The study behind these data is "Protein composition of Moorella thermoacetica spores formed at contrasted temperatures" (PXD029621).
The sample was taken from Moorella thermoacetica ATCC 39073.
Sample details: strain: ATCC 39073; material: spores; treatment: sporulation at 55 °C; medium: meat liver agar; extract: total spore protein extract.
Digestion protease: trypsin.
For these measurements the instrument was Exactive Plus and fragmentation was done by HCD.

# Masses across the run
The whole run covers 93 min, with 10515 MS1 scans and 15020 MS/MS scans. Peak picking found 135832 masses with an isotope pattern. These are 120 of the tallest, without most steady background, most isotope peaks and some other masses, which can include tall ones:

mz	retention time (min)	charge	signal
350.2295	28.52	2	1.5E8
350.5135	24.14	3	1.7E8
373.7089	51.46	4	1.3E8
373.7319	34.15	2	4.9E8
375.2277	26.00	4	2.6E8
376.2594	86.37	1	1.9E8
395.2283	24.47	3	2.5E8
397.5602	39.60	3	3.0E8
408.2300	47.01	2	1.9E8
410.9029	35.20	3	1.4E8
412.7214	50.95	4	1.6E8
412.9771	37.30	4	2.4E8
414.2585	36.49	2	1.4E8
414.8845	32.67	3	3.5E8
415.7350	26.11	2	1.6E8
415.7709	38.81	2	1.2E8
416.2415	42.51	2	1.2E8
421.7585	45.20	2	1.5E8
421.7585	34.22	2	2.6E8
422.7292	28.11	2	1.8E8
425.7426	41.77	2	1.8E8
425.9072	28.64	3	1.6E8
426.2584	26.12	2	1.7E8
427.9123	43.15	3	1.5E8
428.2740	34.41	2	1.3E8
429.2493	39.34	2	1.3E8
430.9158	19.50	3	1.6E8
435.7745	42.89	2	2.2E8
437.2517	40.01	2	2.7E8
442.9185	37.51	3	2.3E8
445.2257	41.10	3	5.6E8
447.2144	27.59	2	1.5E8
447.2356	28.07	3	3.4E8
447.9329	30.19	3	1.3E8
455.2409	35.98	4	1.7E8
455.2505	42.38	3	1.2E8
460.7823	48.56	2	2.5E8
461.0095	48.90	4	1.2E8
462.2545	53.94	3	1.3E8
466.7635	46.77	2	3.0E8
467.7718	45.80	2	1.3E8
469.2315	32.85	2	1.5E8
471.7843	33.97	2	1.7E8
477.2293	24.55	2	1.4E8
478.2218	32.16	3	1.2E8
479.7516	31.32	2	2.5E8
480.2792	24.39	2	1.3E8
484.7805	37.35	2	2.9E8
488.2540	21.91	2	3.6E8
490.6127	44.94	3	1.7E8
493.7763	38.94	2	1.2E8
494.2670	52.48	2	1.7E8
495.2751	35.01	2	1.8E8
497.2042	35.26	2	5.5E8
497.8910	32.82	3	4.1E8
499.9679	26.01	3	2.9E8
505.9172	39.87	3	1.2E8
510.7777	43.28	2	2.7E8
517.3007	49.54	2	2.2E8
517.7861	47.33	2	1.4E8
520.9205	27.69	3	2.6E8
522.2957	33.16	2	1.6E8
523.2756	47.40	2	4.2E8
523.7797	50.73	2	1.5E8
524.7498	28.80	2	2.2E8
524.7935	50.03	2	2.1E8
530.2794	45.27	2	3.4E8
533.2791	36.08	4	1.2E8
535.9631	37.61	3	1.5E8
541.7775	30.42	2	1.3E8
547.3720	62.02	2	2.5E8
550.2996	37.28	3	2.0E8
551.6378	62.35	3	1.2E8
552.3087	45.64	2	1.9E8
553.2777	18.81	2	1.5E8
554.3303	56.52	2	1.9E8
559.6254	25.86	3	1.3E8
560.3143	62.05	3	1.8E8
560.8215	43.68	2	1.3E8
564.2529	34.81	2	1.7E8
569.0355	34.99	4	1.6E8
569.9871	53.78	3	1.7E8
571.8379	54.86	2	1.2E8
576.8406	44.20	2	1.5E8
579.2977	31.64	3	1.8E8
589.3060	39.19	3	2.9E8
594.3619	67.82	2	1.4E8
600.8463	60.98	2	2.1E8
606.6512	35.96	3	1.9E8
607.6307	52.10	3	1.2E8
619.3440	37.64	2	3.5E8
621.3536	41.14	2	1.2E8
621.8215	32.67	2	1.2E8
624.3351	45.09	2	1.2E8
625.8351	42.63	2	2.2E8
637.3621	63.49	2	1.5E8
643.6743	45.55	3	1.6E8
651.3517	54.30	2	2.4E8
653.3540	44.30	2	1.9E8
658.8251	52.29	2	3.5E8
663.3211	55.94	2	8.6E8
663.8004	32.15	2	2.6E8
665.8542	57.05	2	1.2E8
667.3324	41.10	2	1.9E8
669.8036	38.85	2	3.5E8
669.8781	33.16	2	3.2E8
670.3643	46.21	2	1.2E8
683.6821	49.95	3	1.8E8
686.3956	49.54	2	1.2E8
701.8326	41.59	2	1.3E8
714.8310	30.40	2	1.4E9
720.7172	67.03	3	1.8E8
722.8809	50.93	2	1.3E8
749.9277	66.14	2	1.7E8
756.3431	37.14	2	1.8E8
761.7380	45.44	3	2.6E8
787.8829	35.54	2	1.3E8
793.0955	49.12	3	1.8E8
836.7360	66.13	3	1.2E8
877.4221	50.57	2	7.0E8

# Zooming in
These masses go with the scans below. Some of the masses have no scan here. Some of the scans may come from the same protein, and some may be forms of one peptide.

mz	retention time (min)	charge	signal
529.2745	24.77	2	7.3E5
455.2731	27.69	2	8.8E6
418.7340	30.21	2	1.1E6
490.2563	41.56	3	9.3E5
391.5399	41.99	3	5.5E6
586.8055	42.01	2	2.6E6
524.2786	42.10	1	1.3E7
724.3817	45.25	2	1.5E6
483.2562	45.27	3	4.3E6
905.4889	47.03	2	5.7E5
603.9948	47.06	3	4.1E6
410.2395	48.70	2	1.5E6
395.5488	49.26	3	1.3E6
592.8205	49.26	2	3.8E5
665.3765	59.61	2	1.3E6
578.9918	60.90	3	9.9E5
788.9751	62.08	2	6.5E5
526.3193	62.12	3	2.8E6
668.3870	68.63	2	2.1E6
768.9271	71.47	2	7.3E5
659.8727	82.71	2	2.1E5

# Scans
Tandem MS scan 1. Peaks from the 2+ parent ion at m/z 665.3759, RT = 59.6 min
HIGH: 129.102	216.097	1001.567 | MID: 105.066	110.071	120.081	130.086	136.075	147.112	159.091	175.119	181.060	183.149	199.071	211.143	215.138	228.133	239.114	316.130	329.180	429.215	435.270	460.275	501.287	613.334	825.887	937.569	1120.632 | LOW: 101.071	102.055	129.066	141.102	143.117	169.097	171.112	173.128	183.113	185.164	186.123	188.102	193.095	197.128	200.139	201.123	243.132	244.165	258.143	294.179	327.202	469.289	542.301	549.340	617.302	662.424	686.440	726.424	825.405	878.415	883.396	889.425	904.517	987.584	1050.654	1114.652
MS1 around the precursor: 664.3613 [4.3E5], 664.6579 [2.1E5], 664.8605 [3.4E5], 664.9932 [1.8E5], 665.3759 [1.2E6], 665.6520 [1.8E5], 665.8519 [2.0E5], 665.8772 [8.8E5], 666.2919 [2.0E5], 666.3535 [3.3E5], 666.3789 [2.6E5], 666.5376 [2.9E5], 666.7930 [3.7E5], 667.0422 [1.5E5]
What each peak is: 147.112 -> y1; 460.275 -> y4; 686.440 -> y6; 904.517 -> y8; 1001.567 -> y9; 501.287 -> y9^2; 1114.652 -> y10; 216.097 -> b2; 329.180 -> b3; 129.102 -> y1-18; 130.086 -> y1-17; 258.143 -> y2-18; 937.569 -> y9-64; 469.289 -> y9-64^2; 1050.654 -> y10-64; 199.071 -> b2-17; 188.102 -> a2; 316.130 -> internal-PAM[Oxidation]; 429.215 -> internal-IPAM[Oxidation]; 542.301 -> internal-PAM[Oxidation]LL; 613.334 -> internal-PAM[Oxidation]LLA; 101.071 -> imm Q; 102.055 -> imm E
Plausible peptides:
* SQIPAM[Oxidation]LLALEK	99%

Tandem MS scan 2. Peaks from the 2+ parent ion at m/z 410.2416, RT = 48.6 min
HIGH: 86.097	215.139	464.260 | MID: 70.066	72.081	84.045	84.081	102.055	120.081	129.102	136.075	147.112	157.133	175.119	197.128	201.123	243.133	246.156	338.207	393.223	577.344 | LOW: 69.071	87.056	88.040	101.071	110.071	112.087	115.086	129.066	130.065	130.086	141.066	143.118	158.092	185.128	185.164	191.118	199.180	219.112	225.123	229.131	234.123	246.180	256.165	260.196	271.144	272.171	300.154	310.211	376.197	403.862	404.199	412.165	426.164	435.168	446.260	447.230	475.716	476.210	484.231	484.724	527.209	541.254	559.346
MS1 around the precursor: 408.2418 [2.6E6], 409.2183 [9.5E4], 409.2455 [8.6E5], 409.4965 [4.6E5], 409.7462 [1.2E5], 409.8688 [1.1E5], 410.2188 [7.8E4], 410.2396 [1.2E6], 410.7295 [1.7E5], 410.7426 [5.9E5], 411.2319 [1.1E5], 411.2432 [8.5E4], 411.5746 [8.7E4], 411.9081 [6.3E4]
What each peak is: 175.119 -> y1; 246.156 -> y2; 393.223 -> y3; 464.260 -> y4; 577.344 -> y5; 243.133 -> b2; 158.092 -> y1-17; 229.131 -> y2-17; 376.197 -> y3-17; 447.230 -> y4-17; 225.123 -> b2-18; 338.207 -> b3-18; 102.055 -> a1; 215.139 -> a2; 157.133 -> internal-LA-28; 185.128 -> internal-LA; 191.118 -> internal-AF-28; 219.112 -> internal-AF; 84.045 -> imm E-18; 86.097 -> imm L/I; 112.087 -> imm R-17; 120.081 -> imm F
Plausible peptides:
* ELLAFAR	99%

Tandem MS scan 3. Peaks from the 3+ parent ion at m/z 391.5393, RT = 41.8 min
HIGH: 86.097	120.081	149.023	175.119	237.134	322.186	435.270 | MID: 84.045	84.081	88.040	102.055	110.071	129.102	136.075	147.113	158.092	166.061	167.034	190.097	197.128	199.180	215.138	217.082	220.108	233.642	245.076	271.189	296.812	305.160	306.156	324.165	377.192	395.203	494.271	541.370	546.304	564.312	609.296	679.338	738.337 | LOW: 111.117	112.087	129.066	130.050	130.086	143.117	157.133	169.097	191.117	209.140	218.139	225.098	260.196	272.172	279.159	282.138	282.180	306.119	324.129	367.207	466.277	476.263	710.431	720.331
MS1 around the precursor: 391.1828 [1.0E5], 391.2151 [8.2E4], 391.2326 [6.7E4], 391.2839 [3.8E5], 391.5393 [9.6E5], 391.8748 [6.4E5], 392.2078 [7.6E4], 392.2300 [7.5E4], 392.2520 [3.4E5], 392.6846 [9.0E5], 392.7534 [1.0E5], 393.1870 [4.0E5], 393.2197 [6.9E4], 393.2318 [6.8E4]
What each peak is: 175.119 -> y1; 322.186 -> y2; 435.270 -> y3; 218.139 -> y3^2; 564.312 -> y4; 679.338 -> y5; 237.134 -> b2; 324.165 -> b3; 395.203 -> b4; 494.271 -> b5; 609.296 -> b6; 738.337 -> b7; 158.092 -> y1-17; 305.160 -> y2-17; 546.304 -> y4-18; 306.156 -> b3-18; 377.192 -> b4-18; 476.263 -> b5-18; 720.331 -> b7-18; 209.140 -> a2; 367.207 -> a4; 466.277 -> a5; 217.082 -> internal-DE-28; 225.098 -> internal-HS; 245.076 -> internal-DE; 84.045 -> imm E-18; 86.097 -> imm L/I; 88.040 -> imm D; 102.055 -> imm E; 110.071 -> imm H; 112.087 -> imm R-17; 120.081 -> imm F
Plausible peptides:
* VHSAVDEIFR	99%

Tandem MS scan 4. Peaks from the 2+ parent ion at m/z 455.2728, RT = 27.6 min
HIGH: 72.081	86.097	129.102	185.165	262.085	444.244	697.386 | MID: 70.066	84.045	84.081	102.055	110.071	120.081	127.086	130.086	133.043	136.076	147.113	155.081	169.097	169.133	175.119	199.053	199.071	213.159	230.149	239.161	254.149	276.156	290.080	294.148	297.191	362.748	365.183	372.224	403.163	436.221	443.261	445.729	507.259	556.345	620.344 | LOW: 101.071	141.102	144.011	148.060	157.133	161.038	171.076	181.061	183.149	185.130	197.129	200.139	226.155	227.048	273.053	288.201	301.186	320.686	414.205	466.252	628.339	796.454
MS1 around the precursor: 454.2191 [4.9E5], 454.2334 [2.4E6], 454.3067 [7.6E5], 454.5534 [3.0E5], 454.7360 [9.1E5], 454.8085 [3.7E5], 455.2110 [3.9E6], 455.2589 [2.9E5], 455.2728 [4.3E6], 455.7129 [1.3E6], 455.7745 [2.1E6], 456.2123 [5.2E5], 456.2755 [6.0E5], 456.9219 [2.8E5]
What each peak is: 148.060 -> y1; 276.156 -> y2; 444.244 -> y4; 320.686 -> y6^2; 697.386 -> y7; 796.454 -> y8; 213.159 -> b2; 185.165 -> a2; 127.086 -> internal-GP-28; 141.102 -> internal-PA-28; 155.081 -> internal-GP; 169.097 -> internal-PA; 169.133 -> internal-PV-28; 197.129 -> internal-PV; 200.139 -> internal-AK; 254.149 -> internal-VGP; 297.191 -> internal-PAK; 70.066 -> imm P; 72.081 -> imm V; 84.045 -> imm E-18; 84.081 -> imm K-17; 86.097 -> imm L/I; 102.055 -> imm E
Plausible peptides:
* LVGPVPAKE	99%

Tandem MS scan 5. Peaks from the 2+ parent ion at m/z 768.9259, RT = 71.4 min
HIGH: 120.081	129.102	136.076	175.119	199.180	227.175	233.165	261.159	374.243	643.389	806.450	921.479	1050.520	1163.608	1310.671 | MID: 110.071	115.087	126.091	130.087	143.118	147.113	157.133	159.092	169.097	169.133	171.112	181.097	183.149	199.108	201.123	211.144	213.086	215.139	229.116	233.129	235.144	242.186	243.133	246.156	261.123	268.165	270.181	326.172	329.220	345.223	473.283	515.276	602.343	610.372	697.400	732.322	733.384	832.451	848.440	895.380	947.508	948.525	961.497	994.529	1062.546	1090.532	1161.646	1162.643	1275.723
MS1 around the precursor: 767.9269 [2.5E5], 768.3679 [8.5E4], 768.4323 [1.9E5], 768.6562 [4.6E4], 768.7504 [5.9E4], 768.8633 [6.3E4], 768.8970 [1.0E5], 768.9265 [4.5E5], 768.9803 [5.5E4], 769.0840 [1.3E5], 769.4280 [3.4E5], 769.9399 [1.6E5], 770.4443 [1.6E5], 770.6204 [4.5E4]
What each peak is: 175.119 -> y1; 246.156 -> y2; 345.223 -> y3; 473.283 -> y4; 643.389 -> y6; 806.450 -> y7; 921.479 -> y8; 1050.520 -> y9; 1163.608 -> y10; 1310.671 -> y11; 227.175 -> b2; 374.243 -> b3; 199.180 -> a2; 143.118 -> internal-GL-28; 171.112 -> internal-GL; 215.139 -> internal-LE-28; 233.165 -> internal-IF-28; 243.133 -> internal-LE; 261.159 -> internal-IF; 120.081 -> imm F; 136.076 -> imm Y
Plausible peptides:
* LIFLEDYGLQVAR	99%

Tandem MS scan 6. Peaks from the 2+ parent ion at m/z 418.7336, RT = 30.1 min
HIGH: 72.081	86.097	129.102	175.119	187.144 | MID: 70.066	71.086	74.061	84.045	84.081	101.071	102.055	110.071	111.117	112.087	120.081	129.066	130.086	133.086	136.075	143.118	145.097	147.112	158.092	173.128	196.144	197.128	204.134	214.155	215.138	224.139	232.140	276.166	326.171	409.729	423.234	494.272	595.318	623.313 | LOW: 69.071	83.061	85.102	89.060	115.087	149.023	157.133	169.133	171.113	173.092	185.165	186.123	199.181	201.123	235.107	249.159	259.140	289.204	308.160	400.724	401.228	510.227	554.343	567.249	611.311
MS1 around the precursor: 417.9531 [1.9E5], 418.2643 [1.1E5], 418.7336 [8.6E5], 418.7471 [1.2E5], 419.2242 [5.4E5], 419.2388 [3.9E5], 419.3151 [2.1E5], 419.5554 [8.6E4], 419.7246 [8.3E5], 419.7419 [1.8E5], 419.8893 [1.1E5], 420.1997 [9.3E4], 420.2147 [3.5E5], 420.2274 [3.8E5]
What each peak is: 175.119 -> y1; 276.166 -> y2; 423.234 -> y3; 494.272 -> y4; 595.318 -> y5; 158.092 -> y1-17; 259.140 -> y2-17; 224.139 -> b2-18; 326.171 -> b3-17; 101.071 -> a1; 214.155 -> a2; 409.729 -> parent-18^2; 74.061 -> imm T; 84.045 -> imm Q-17; 86.097 -> imm L/I; 112.087 -> imm R-17; 120.081 -> imm F
Plausible peptides:
* QITAFTR	99%

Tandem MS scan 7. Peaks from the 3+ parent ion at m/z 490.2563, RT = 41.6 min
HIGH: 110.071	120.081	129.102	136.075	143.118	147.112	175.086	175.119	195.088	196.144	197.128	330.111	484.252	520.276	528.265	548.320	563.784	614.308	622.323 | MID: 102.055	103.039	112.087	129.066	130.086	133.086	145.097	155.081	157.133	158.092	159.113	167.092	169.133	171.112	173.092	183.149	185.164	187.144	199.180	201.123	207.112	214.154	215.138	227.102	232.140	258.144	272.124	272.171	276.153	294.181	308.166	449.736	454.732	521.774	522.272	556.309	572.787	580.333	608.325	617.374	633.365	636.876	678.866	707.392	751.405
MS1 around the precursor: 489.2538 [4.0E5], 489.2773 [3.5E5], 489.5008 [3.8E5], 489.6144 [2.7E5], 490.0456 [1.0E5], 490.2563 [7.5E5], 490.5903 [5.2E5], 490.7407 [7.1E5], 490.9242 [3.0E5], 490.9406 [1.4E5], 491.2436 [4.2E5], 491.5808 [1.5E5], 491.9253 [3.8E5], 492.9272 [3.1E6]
What each peak is: 175.119 -> y1; 454.732 -> y7^2; 528.265 -> y8^2; 563.784 -> y9^2; 614.308 -> y10^2; 158.092 -> y1-17; 214.154 -> a2; 484.252 -> parent-18^3; 102.055 -> imm E; 112.087 -> imm R-17; 120.081 -> imm F
Plausible peptides:
* QITAFTREEAFR	99%

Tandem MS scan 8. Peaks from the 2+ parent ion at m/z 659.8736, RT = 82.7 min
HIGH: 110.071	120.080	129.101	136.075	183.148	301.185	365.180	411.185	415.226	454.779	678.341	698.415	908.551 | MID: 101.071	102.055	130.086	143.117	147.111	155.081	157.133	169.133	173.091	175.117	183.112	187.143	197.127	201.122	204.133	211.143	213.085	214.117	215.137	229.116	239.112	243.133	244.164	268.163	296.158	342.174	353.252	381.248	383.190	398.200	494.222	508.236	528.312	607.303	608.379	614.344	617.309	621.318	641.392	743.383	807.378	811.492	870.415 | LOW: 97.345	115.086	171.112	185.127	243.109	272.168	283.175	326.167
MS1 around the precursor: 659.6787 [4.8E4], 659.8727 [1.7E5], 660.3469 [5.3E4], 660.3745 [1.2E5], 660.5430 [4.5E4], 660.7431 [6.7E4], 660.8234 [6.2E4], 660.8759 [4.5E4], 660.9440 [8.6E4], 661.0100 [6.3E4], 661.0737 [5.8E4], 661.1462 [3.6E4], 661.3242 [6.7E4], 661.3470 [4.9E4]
What each peak is: 147.111 -> y1; 204.133 -> y2; 301.185 -> y3; 415.226 -> y4; 528.312 -> y5; 641.392 -> y6; 698.415 -> y7; 811.492 -> y8; 908.551 -> y9; 454.779 -> y9^2; 296.158 -> b3; 411.185 -> b4; 508.236 -> b5; 621.318 -> b6; 678.341 -> b7; 129.101 -> y1-18; 130.086 -> y1-17; 283.175 -> y3-18; 398.200 -> y4-17; 155.081 -> a2; 268.163 -> a3; 383.190 -> a4; 143.117 -> internal-LG-28; 157.133 -> internal-AL-28; 171.112 -> internal-LG; 183.148 -> internal-PL-28; 185.127 -> internal-AL; 201.122 -> internal-LD-28; 211.143 -> internal-PL; 213.085 -> internal-DP; 229.116 -> internal-LD; 326.167 -> internal-LDP; 381.248 -> internal-PLGL; 101.071 -> imm Q
Plausible peptides:
* [Gln->pyro-Glu]-QALDPLGLLNPGK	99%

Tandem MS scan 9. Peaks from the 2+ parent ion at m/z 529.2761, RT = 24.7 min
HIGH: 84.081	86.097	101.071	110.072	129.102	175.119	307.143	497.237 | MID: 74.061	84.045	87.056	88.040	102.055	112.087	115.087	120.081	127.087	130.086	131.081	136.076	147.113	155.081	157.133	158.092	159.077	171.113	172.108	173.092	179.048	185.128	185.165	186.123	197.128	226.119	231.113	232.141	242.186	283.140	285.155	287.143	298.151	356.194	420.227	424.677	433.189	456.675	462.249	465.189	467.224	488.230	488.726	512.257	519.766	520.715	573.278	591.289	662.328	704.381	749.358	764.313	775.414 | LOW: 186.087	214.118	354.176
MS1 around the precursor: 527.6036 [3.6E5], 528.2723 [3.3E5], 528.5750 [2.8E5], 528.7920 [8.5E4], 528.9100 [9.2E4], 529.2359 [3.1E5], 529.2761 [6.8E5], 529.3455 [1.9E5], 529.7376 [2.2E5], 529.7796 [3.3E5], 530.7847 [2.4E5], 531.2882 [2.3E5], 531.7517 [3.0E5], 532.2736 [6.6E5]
What each peak is: 179.048 -> y1; 307.143 -> y2; 420.227 -> y3; 704.381 -> y6; 775.414 -> y7; 155.081 -> b2; 283.140 -> b3; 354.176 -> b4; 127.087 -> a2; 285.155 -> internal-ANV; 356.194 -> internal-AANV; 84.045 -> imm Q-17; 84.081 -> imm K-17; 86.097 -> imm L/I; 87.056 -> imm N; 101.071 -> imm Q
Plausible peptides:
* GPQAANVIKC[Carbamidomethyl]	99%

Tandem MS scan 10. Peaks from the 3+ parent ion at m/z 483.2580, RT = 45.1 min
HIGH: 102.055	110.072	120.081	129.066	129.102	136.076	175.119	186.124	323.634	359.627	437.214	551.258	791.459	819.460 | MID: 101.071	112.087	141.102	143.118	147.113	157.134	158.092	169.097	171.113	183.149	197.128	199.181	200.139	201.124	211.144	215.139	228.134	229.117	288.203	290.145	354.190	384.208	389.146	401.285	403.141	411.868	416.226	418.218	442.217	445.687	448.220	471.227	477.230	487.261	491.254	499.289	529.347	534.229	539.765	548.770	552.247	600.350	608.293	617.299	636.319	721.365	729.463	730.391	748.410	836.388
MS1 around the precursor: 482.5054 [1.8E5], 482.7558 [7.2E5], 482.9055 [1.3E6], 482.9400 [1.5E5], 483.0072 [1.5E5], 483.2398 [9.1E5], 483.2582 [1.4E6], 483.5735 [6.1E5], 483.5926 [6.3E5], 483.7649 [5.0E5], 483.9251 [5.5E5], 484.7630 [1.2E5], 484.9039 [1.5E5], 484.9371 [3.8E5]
What each peak is: 175.119 -> y1; 290.145 -> y2; 437.214 -> y3; 551.258 -> y4; 721.365 -> y6; 200.139 -> b2; 499.289 -> b5; 158.092 -> y1-17; 534.229 -> y4-17; 141.102 -> b3-18^2; 102.055 -> imm E; 112.087 -> imm R-17; 120.081 -> imm F
Plausible peptides:
* AKVEAINGLNFDR with an M+1 precursor	85%

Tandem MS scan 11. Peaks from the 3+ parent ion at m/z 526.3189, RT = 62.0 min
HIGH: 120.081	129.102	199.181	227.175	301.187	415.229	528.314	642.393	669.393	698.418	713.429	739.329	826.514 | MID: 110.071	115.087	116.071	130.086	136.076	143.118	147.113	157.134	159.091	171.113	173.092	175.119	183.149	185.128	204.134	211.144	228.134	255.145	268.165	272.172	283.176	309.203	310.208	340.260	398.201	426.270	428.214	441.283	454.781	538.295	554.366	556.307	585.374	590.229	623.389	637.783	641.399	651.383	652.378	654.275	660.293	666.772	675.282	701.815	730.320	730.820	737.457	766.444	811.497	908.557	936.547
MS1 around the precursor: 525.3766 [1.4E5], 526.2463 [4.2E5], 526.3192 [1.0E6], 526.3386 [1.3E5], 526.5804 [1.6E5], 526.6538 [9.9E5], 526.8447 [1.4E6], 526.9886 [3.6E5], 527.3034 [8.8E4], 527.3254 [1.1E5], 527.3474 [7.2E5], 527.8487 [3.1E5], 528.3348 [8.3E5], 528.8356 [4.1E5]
Relative to scan 8, this peptide measures about 258.20 Da heavier. The peaks in common include scan 8's y3, y4, y5, y6, y7, y8, y9 and y9^2. Moved by the same mass: scan 8's b3 to 554.366 (b5 here), b4 to 669.393 (b6 here), b5 to 766.444 (b7 here), b7 to 936.547 (b9 here).
What each peak is: 147.113 -> y1; 204.134 -> y2; 301.187 -> y3; 415.229 -> y4; 528.314 -> y5; 641.399 -> y6; 698.418 -> y7; 811.497 -> y8; 908.557 -> y9; 454.781 -> y9^2; 441.283 -> b4; 554.366 -> b5; 669.393 -> b6; 766.444 -> b7; 936.547 -> b9; 129.102 -> y1-18; 130.086 -> y1-17; 283.176 -> y3-18; 398.201 -> y4-17; 651.383 -> b6-18; 268.165 -> internal-PLG; 428.214 -> internal-QALD
Plausible peptides:
* IKQALDPLGLLNPGK	99%
Probably co-isolated: LLLAGSILPR [z=2] - 175.119 -> y1; 227.175 -> b2; 272.172 -> y2; 340.260 -> b3; 585.374 -> y5; 642.393 -> y6; 713.429 -> y7; 826.514 -> y8

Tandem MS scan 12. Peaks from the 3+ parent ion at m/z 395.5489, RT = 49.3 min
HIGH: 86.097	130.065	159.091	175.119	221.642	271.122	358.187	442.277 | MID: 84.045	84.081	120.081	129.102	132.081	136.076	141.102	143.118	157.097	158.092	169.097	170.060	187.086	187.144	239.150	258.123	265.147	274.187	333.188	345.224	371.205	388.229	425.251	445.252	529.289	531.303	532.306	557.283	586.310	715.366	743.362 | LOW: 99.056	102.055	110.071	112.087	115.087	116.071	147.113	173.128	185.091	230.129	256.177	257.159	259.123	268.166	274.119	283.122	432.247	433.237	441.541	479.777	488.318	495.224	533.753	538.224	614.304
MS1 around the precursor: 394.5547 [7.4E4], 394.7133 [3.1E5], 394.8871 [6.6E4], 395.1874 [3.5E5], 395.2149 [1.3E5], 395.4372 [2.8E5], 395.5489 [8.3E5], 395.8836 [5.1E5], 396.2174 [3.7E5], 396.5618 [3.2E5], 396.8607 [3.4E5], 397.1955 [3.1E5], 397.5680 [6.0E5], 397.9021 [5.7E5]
What each peak is: 175.119 -> y1; 274.187 -> y2; 345.224 -> y3; 442.277 -> y4; 221.642 -> y4^2; 256.177 -> b2; 371.205 -> b3; 557.283 -> b4; 743.362 -> b5; 158.092 -> y1-17; 257.159 -> y2-17; 425.251 -> y4-17; 239.150 -> b2-17; 120.081 -> b2-17^2; 529.289 -> a4; 715.366 -> a5; 141.102 -> internal-PA-28; 169.097 -> internal-PA; 268.166 -> internal-PAV; 112.087 -> imm R-17; 159.091 -> imm W
Plausible peptides:
* VRDWWPAVR	99%

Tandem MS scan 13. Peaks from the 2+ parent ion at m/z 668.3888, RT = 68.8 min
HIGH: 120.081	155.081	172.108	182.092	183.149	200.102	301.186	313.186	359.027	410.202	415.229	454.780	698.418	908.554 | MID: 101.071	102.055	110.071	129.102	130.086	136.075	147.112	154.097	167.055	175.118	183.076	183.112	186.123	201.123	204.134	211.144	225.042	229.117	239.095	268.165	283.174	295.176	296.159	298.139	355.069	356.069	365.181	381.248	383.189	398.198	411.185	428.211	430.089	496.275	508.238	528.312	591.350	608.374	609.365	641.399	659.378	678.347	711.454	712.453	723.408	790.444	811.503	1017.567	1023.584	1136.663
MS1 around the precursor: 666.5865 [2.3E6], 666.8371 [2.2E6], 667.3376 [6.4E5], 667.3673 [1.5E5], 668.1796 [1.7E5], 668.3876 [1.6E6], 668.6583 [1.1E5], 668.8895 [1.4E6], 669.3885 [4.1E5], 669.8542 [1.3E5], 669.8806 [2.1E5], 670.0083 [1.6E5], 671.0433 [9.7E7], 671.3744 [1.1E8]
Against scan 8, this peptide measures about 17.03 Da heavier. The peaks in common include that scan's y3, y4, y5, y6, y7, y8, y9 and y9^2. Moved by the same mass: scan 8's b3 to 313.186, b4 to 428.211.
What each peak is: 147.112 -> y1; 204.134 -> y2; 301.186 -> y3; 415.229 -> y4; 528.312 -> y5; 641.399 -> y6; 698.418 -> y7; 811.503 -> y8; 908.554 -> y9; 454.780 -> y9^2; 1023.584 -> y10; 1136.663 -> y11; 200.102 -> b2; 313.186 -> b3; 428.211 -> b4; 129.102 -> y1-18; 130.086 -> y1-17; 186.123 -> y2-18; 283.174 -> y3-18; 398.198 -> y4-17; 182.092 -> b2-18; 183.076 -> b2-17; 295.176 -> b3-18; 296.159 -> b3-17; 410.202 -> b4-18; 411.185 -> b4-17; 508.238 -> b5-17; 678.347 -> b7-17; 790.444 -> b8-18; 1017.567 -> b10-18; 101.071 -> a1; 172.108 -> a2; 659.378 -> parent-18^2; 155.081 -> internal-PG; 183.149 -> internal-PL-28; 201.123 -> internal-LD-28; 211.144 -> internal-PL; 229.117 -> internal-LD; 268.165 -> internal-PLG; 381.248 -> internal-PLGL; 383.189 -> internal-DPLG; 608.374 -> internal-PLGLLN
Plausible peptides:
* QALDPLGLLNPGK	90%

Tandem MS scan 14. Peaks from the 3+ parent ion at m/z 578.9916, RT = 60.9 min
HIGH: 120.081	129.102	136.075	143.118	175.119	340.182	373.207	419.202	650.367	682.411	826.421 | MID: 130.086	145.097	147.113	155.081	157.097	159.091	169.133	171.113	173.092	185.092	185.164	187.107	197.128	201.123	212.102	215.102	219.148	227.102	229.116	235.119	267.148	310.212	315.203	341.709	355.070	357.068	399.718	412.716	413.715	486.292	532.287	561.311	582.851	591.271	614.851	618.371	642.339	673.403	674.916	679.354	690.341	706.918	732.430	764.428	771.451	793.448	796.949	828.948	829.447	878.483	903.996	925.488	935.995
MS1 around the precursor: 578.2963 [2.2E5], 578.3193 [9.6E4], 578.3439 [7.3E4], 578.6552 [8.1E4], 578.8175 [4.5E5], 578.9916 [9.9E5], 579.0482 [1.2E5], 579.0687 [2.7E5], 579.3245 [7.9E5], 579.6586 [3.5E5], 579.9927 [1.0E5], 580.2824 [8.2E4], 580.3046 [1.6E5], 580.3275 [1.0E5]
What each peak is: 147.113 -> y1; 373.207 -> y3; 187.107 -> y3^2; 486.292 -> y4; 682.411 -> y6; 341.709 -> y6^2; 185.092 -> b2; 419.202 -> b4; 532.287 -> b5; 679.354 -> b6; 340.182 -> b6^2; 826.421 -> b7; 413.715 -> b7^2; 925.488 -> b8; 129.102 -> y1-18; 130.086 -> y1-17; 793.448 -> y7-17; 650.367 -> y11-17^2; 157.097 -> a2; 169.133 -> internal-PV-28; 197.128 -> internal-PV; 227.102 -> internal-PE; 235.119 -> internal-PH; 310.212 -> internal-PVL; 642.339 -> internal-PHIFF; 120.081 -> imm F
Plausible peptides:
* PSPHIFFVQPVLPEK	99%

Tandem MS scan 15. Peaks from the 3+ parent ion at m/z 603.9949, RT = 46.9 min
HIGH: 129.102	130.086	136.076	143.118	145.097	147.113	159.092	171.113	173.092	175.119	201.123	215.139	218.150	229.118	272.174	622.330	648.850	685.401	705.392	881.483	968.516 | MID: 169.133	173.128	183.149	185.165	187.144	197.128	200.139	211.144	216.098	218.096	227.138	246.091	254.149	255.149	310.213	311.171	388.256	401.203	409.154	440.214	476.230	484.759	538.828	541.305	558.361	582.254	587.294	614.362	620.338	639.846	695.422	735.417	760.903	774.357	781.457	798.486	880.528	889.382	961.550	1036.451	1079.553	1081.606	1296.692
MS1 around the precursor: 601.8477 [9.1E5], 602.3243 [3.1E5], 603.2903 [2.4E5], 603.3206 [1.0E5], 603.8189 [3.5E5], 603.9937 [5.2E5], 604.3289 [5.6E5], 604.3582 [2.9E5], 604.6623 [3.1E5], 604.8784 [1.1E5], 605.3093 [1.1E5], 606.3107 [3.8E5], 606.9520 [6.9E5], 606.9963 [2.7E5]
What each peak is: 147.113 -> y1; 218.150 -> y2; 388.256 -> y4; 558.361 -> y6; 695.422 -> y7; 881.483 -> y9; 968.516 -> y10; 484.759 -> y10^2; 1081.606 -> y11; 541.305 -> y11^2; 620.338 -> y13^2; 1296.692 -> y14; 648.850 -> y14^2; 705.392 -> y15^2; 173.092 -> b2; 401.203 -> b4; 129.102 -> y1-18; 130.086 -> y1-17; 200.139 -> y2-18; 201.123 -> y2-17; 639.846 -> y14-18^2; 760.903 -> y16-18^2; 254.149 -> b3-18; 145.097 -> a2; 143.118 -> internal-AV-28; 171.113 -> internal-AV; 187.144 -> internal-TL-28; 197.128 -> internal-TL-18; 215.139 -> internal-TL; 216.098 -> internal-GGT; 229.118 -> internal-VE
Plausible peptides:
* TAVELGGTLSGEHGIGIAK	99%

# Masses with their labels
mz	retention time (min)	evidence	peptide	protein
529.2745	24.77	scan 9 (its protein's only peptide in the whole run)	GPQAANVIKC[Carbamidomethyl]	Cold-shock DNA-binding protein family (Q2RLX8) (rests on one peptide)
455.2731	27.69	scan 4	LVGPVPAKE	FAD linked oxidase-like protein (Q2RG44)
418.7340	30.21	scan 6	QITAFTR	Maltodextrin phosphorylase (Q2RHD7)
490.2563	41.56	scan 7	QITAFTREEAFR	Maltodextrin phosphorylase (Q2RHD7)
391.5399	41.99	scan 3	VHSAVDEIFR	FAD linked oxidase-like protein (Q2RG44)
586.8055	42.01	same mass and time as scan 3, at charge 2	VHSAVDEIFR	FAD linked oxidase-like protein (Q2RG44)
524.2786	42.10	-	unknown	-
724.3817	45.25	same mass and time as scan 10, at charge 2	AKVEAINGLNFDR with an M+1 precursor	acsC
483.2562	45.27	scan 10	AKVEAINGLNFDR with an M+1 precursor	acsC
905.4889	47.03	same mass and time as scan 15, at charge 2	TAVELGGTLSGEHGIGIAK	FAD linked oxidase-like protein (Q2RG44)
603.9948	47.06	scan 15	TAVELGGTLSGEHGIGIAK	FAD linked oxidase-like protein (Q2RG44)
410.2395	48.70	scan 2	ELLAFAR	Maltodextrin phosphorylase (Q2RHD7)
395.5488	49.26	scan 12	VRDWWPAVR	Maltodextrin phosphorylase (Q2RHD7)
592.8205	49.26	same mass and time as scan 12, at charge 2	VRDWWPAVR	Maltodextrin phosphorylase (Q2RHD7)
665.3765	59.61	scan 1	SQIPAM[Oxidation]LLALEK	FAD linked oxidase-like protein (Q2RG44)
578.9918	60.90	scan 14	PSPHIFFVQPVLPEK	Maltodextrin phosphorylase (Q2RHD7)
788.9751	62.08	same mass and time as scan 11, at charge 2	IKQALDPLGLLNPGK	FAD linked oxidase-like protein (Q2RG44)
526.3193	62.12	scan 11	IKQALDPLGLLNPGK	FAD linked oxidase-like protein (Q2RG44)
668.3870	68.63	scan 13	QALDPLGLLNPGK	FAD linked oxidase-like protein (Q2RG44)
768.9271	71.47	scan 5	LIFLEDYGLQVAR	Maltodextrin phosphorylase (Q2RHD7)
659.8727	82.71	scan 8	[Gln->pyro-Glu]-QALDPLGLLNPGK	FAD linked oxidase-like protein (Q2RG44)

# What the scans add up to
- Scans 1, 3, 4, 8, 11, 13 and 15: 6 peptides of FAD linked oxidase-like protein (Moth_2308, Q2RG44). These scans cover residues 348-359, 396-424 and 443-466 of its 466 residues.
- Scans 2, 5, 6, 7, 12 and 14: 6 peptides of Maltodextrin phosphorylase (Moth_1852, Q2RHD7). These scans cover residues 3-17, 467-473, 558-569, 572-584 and 739-747 of its 854 residues.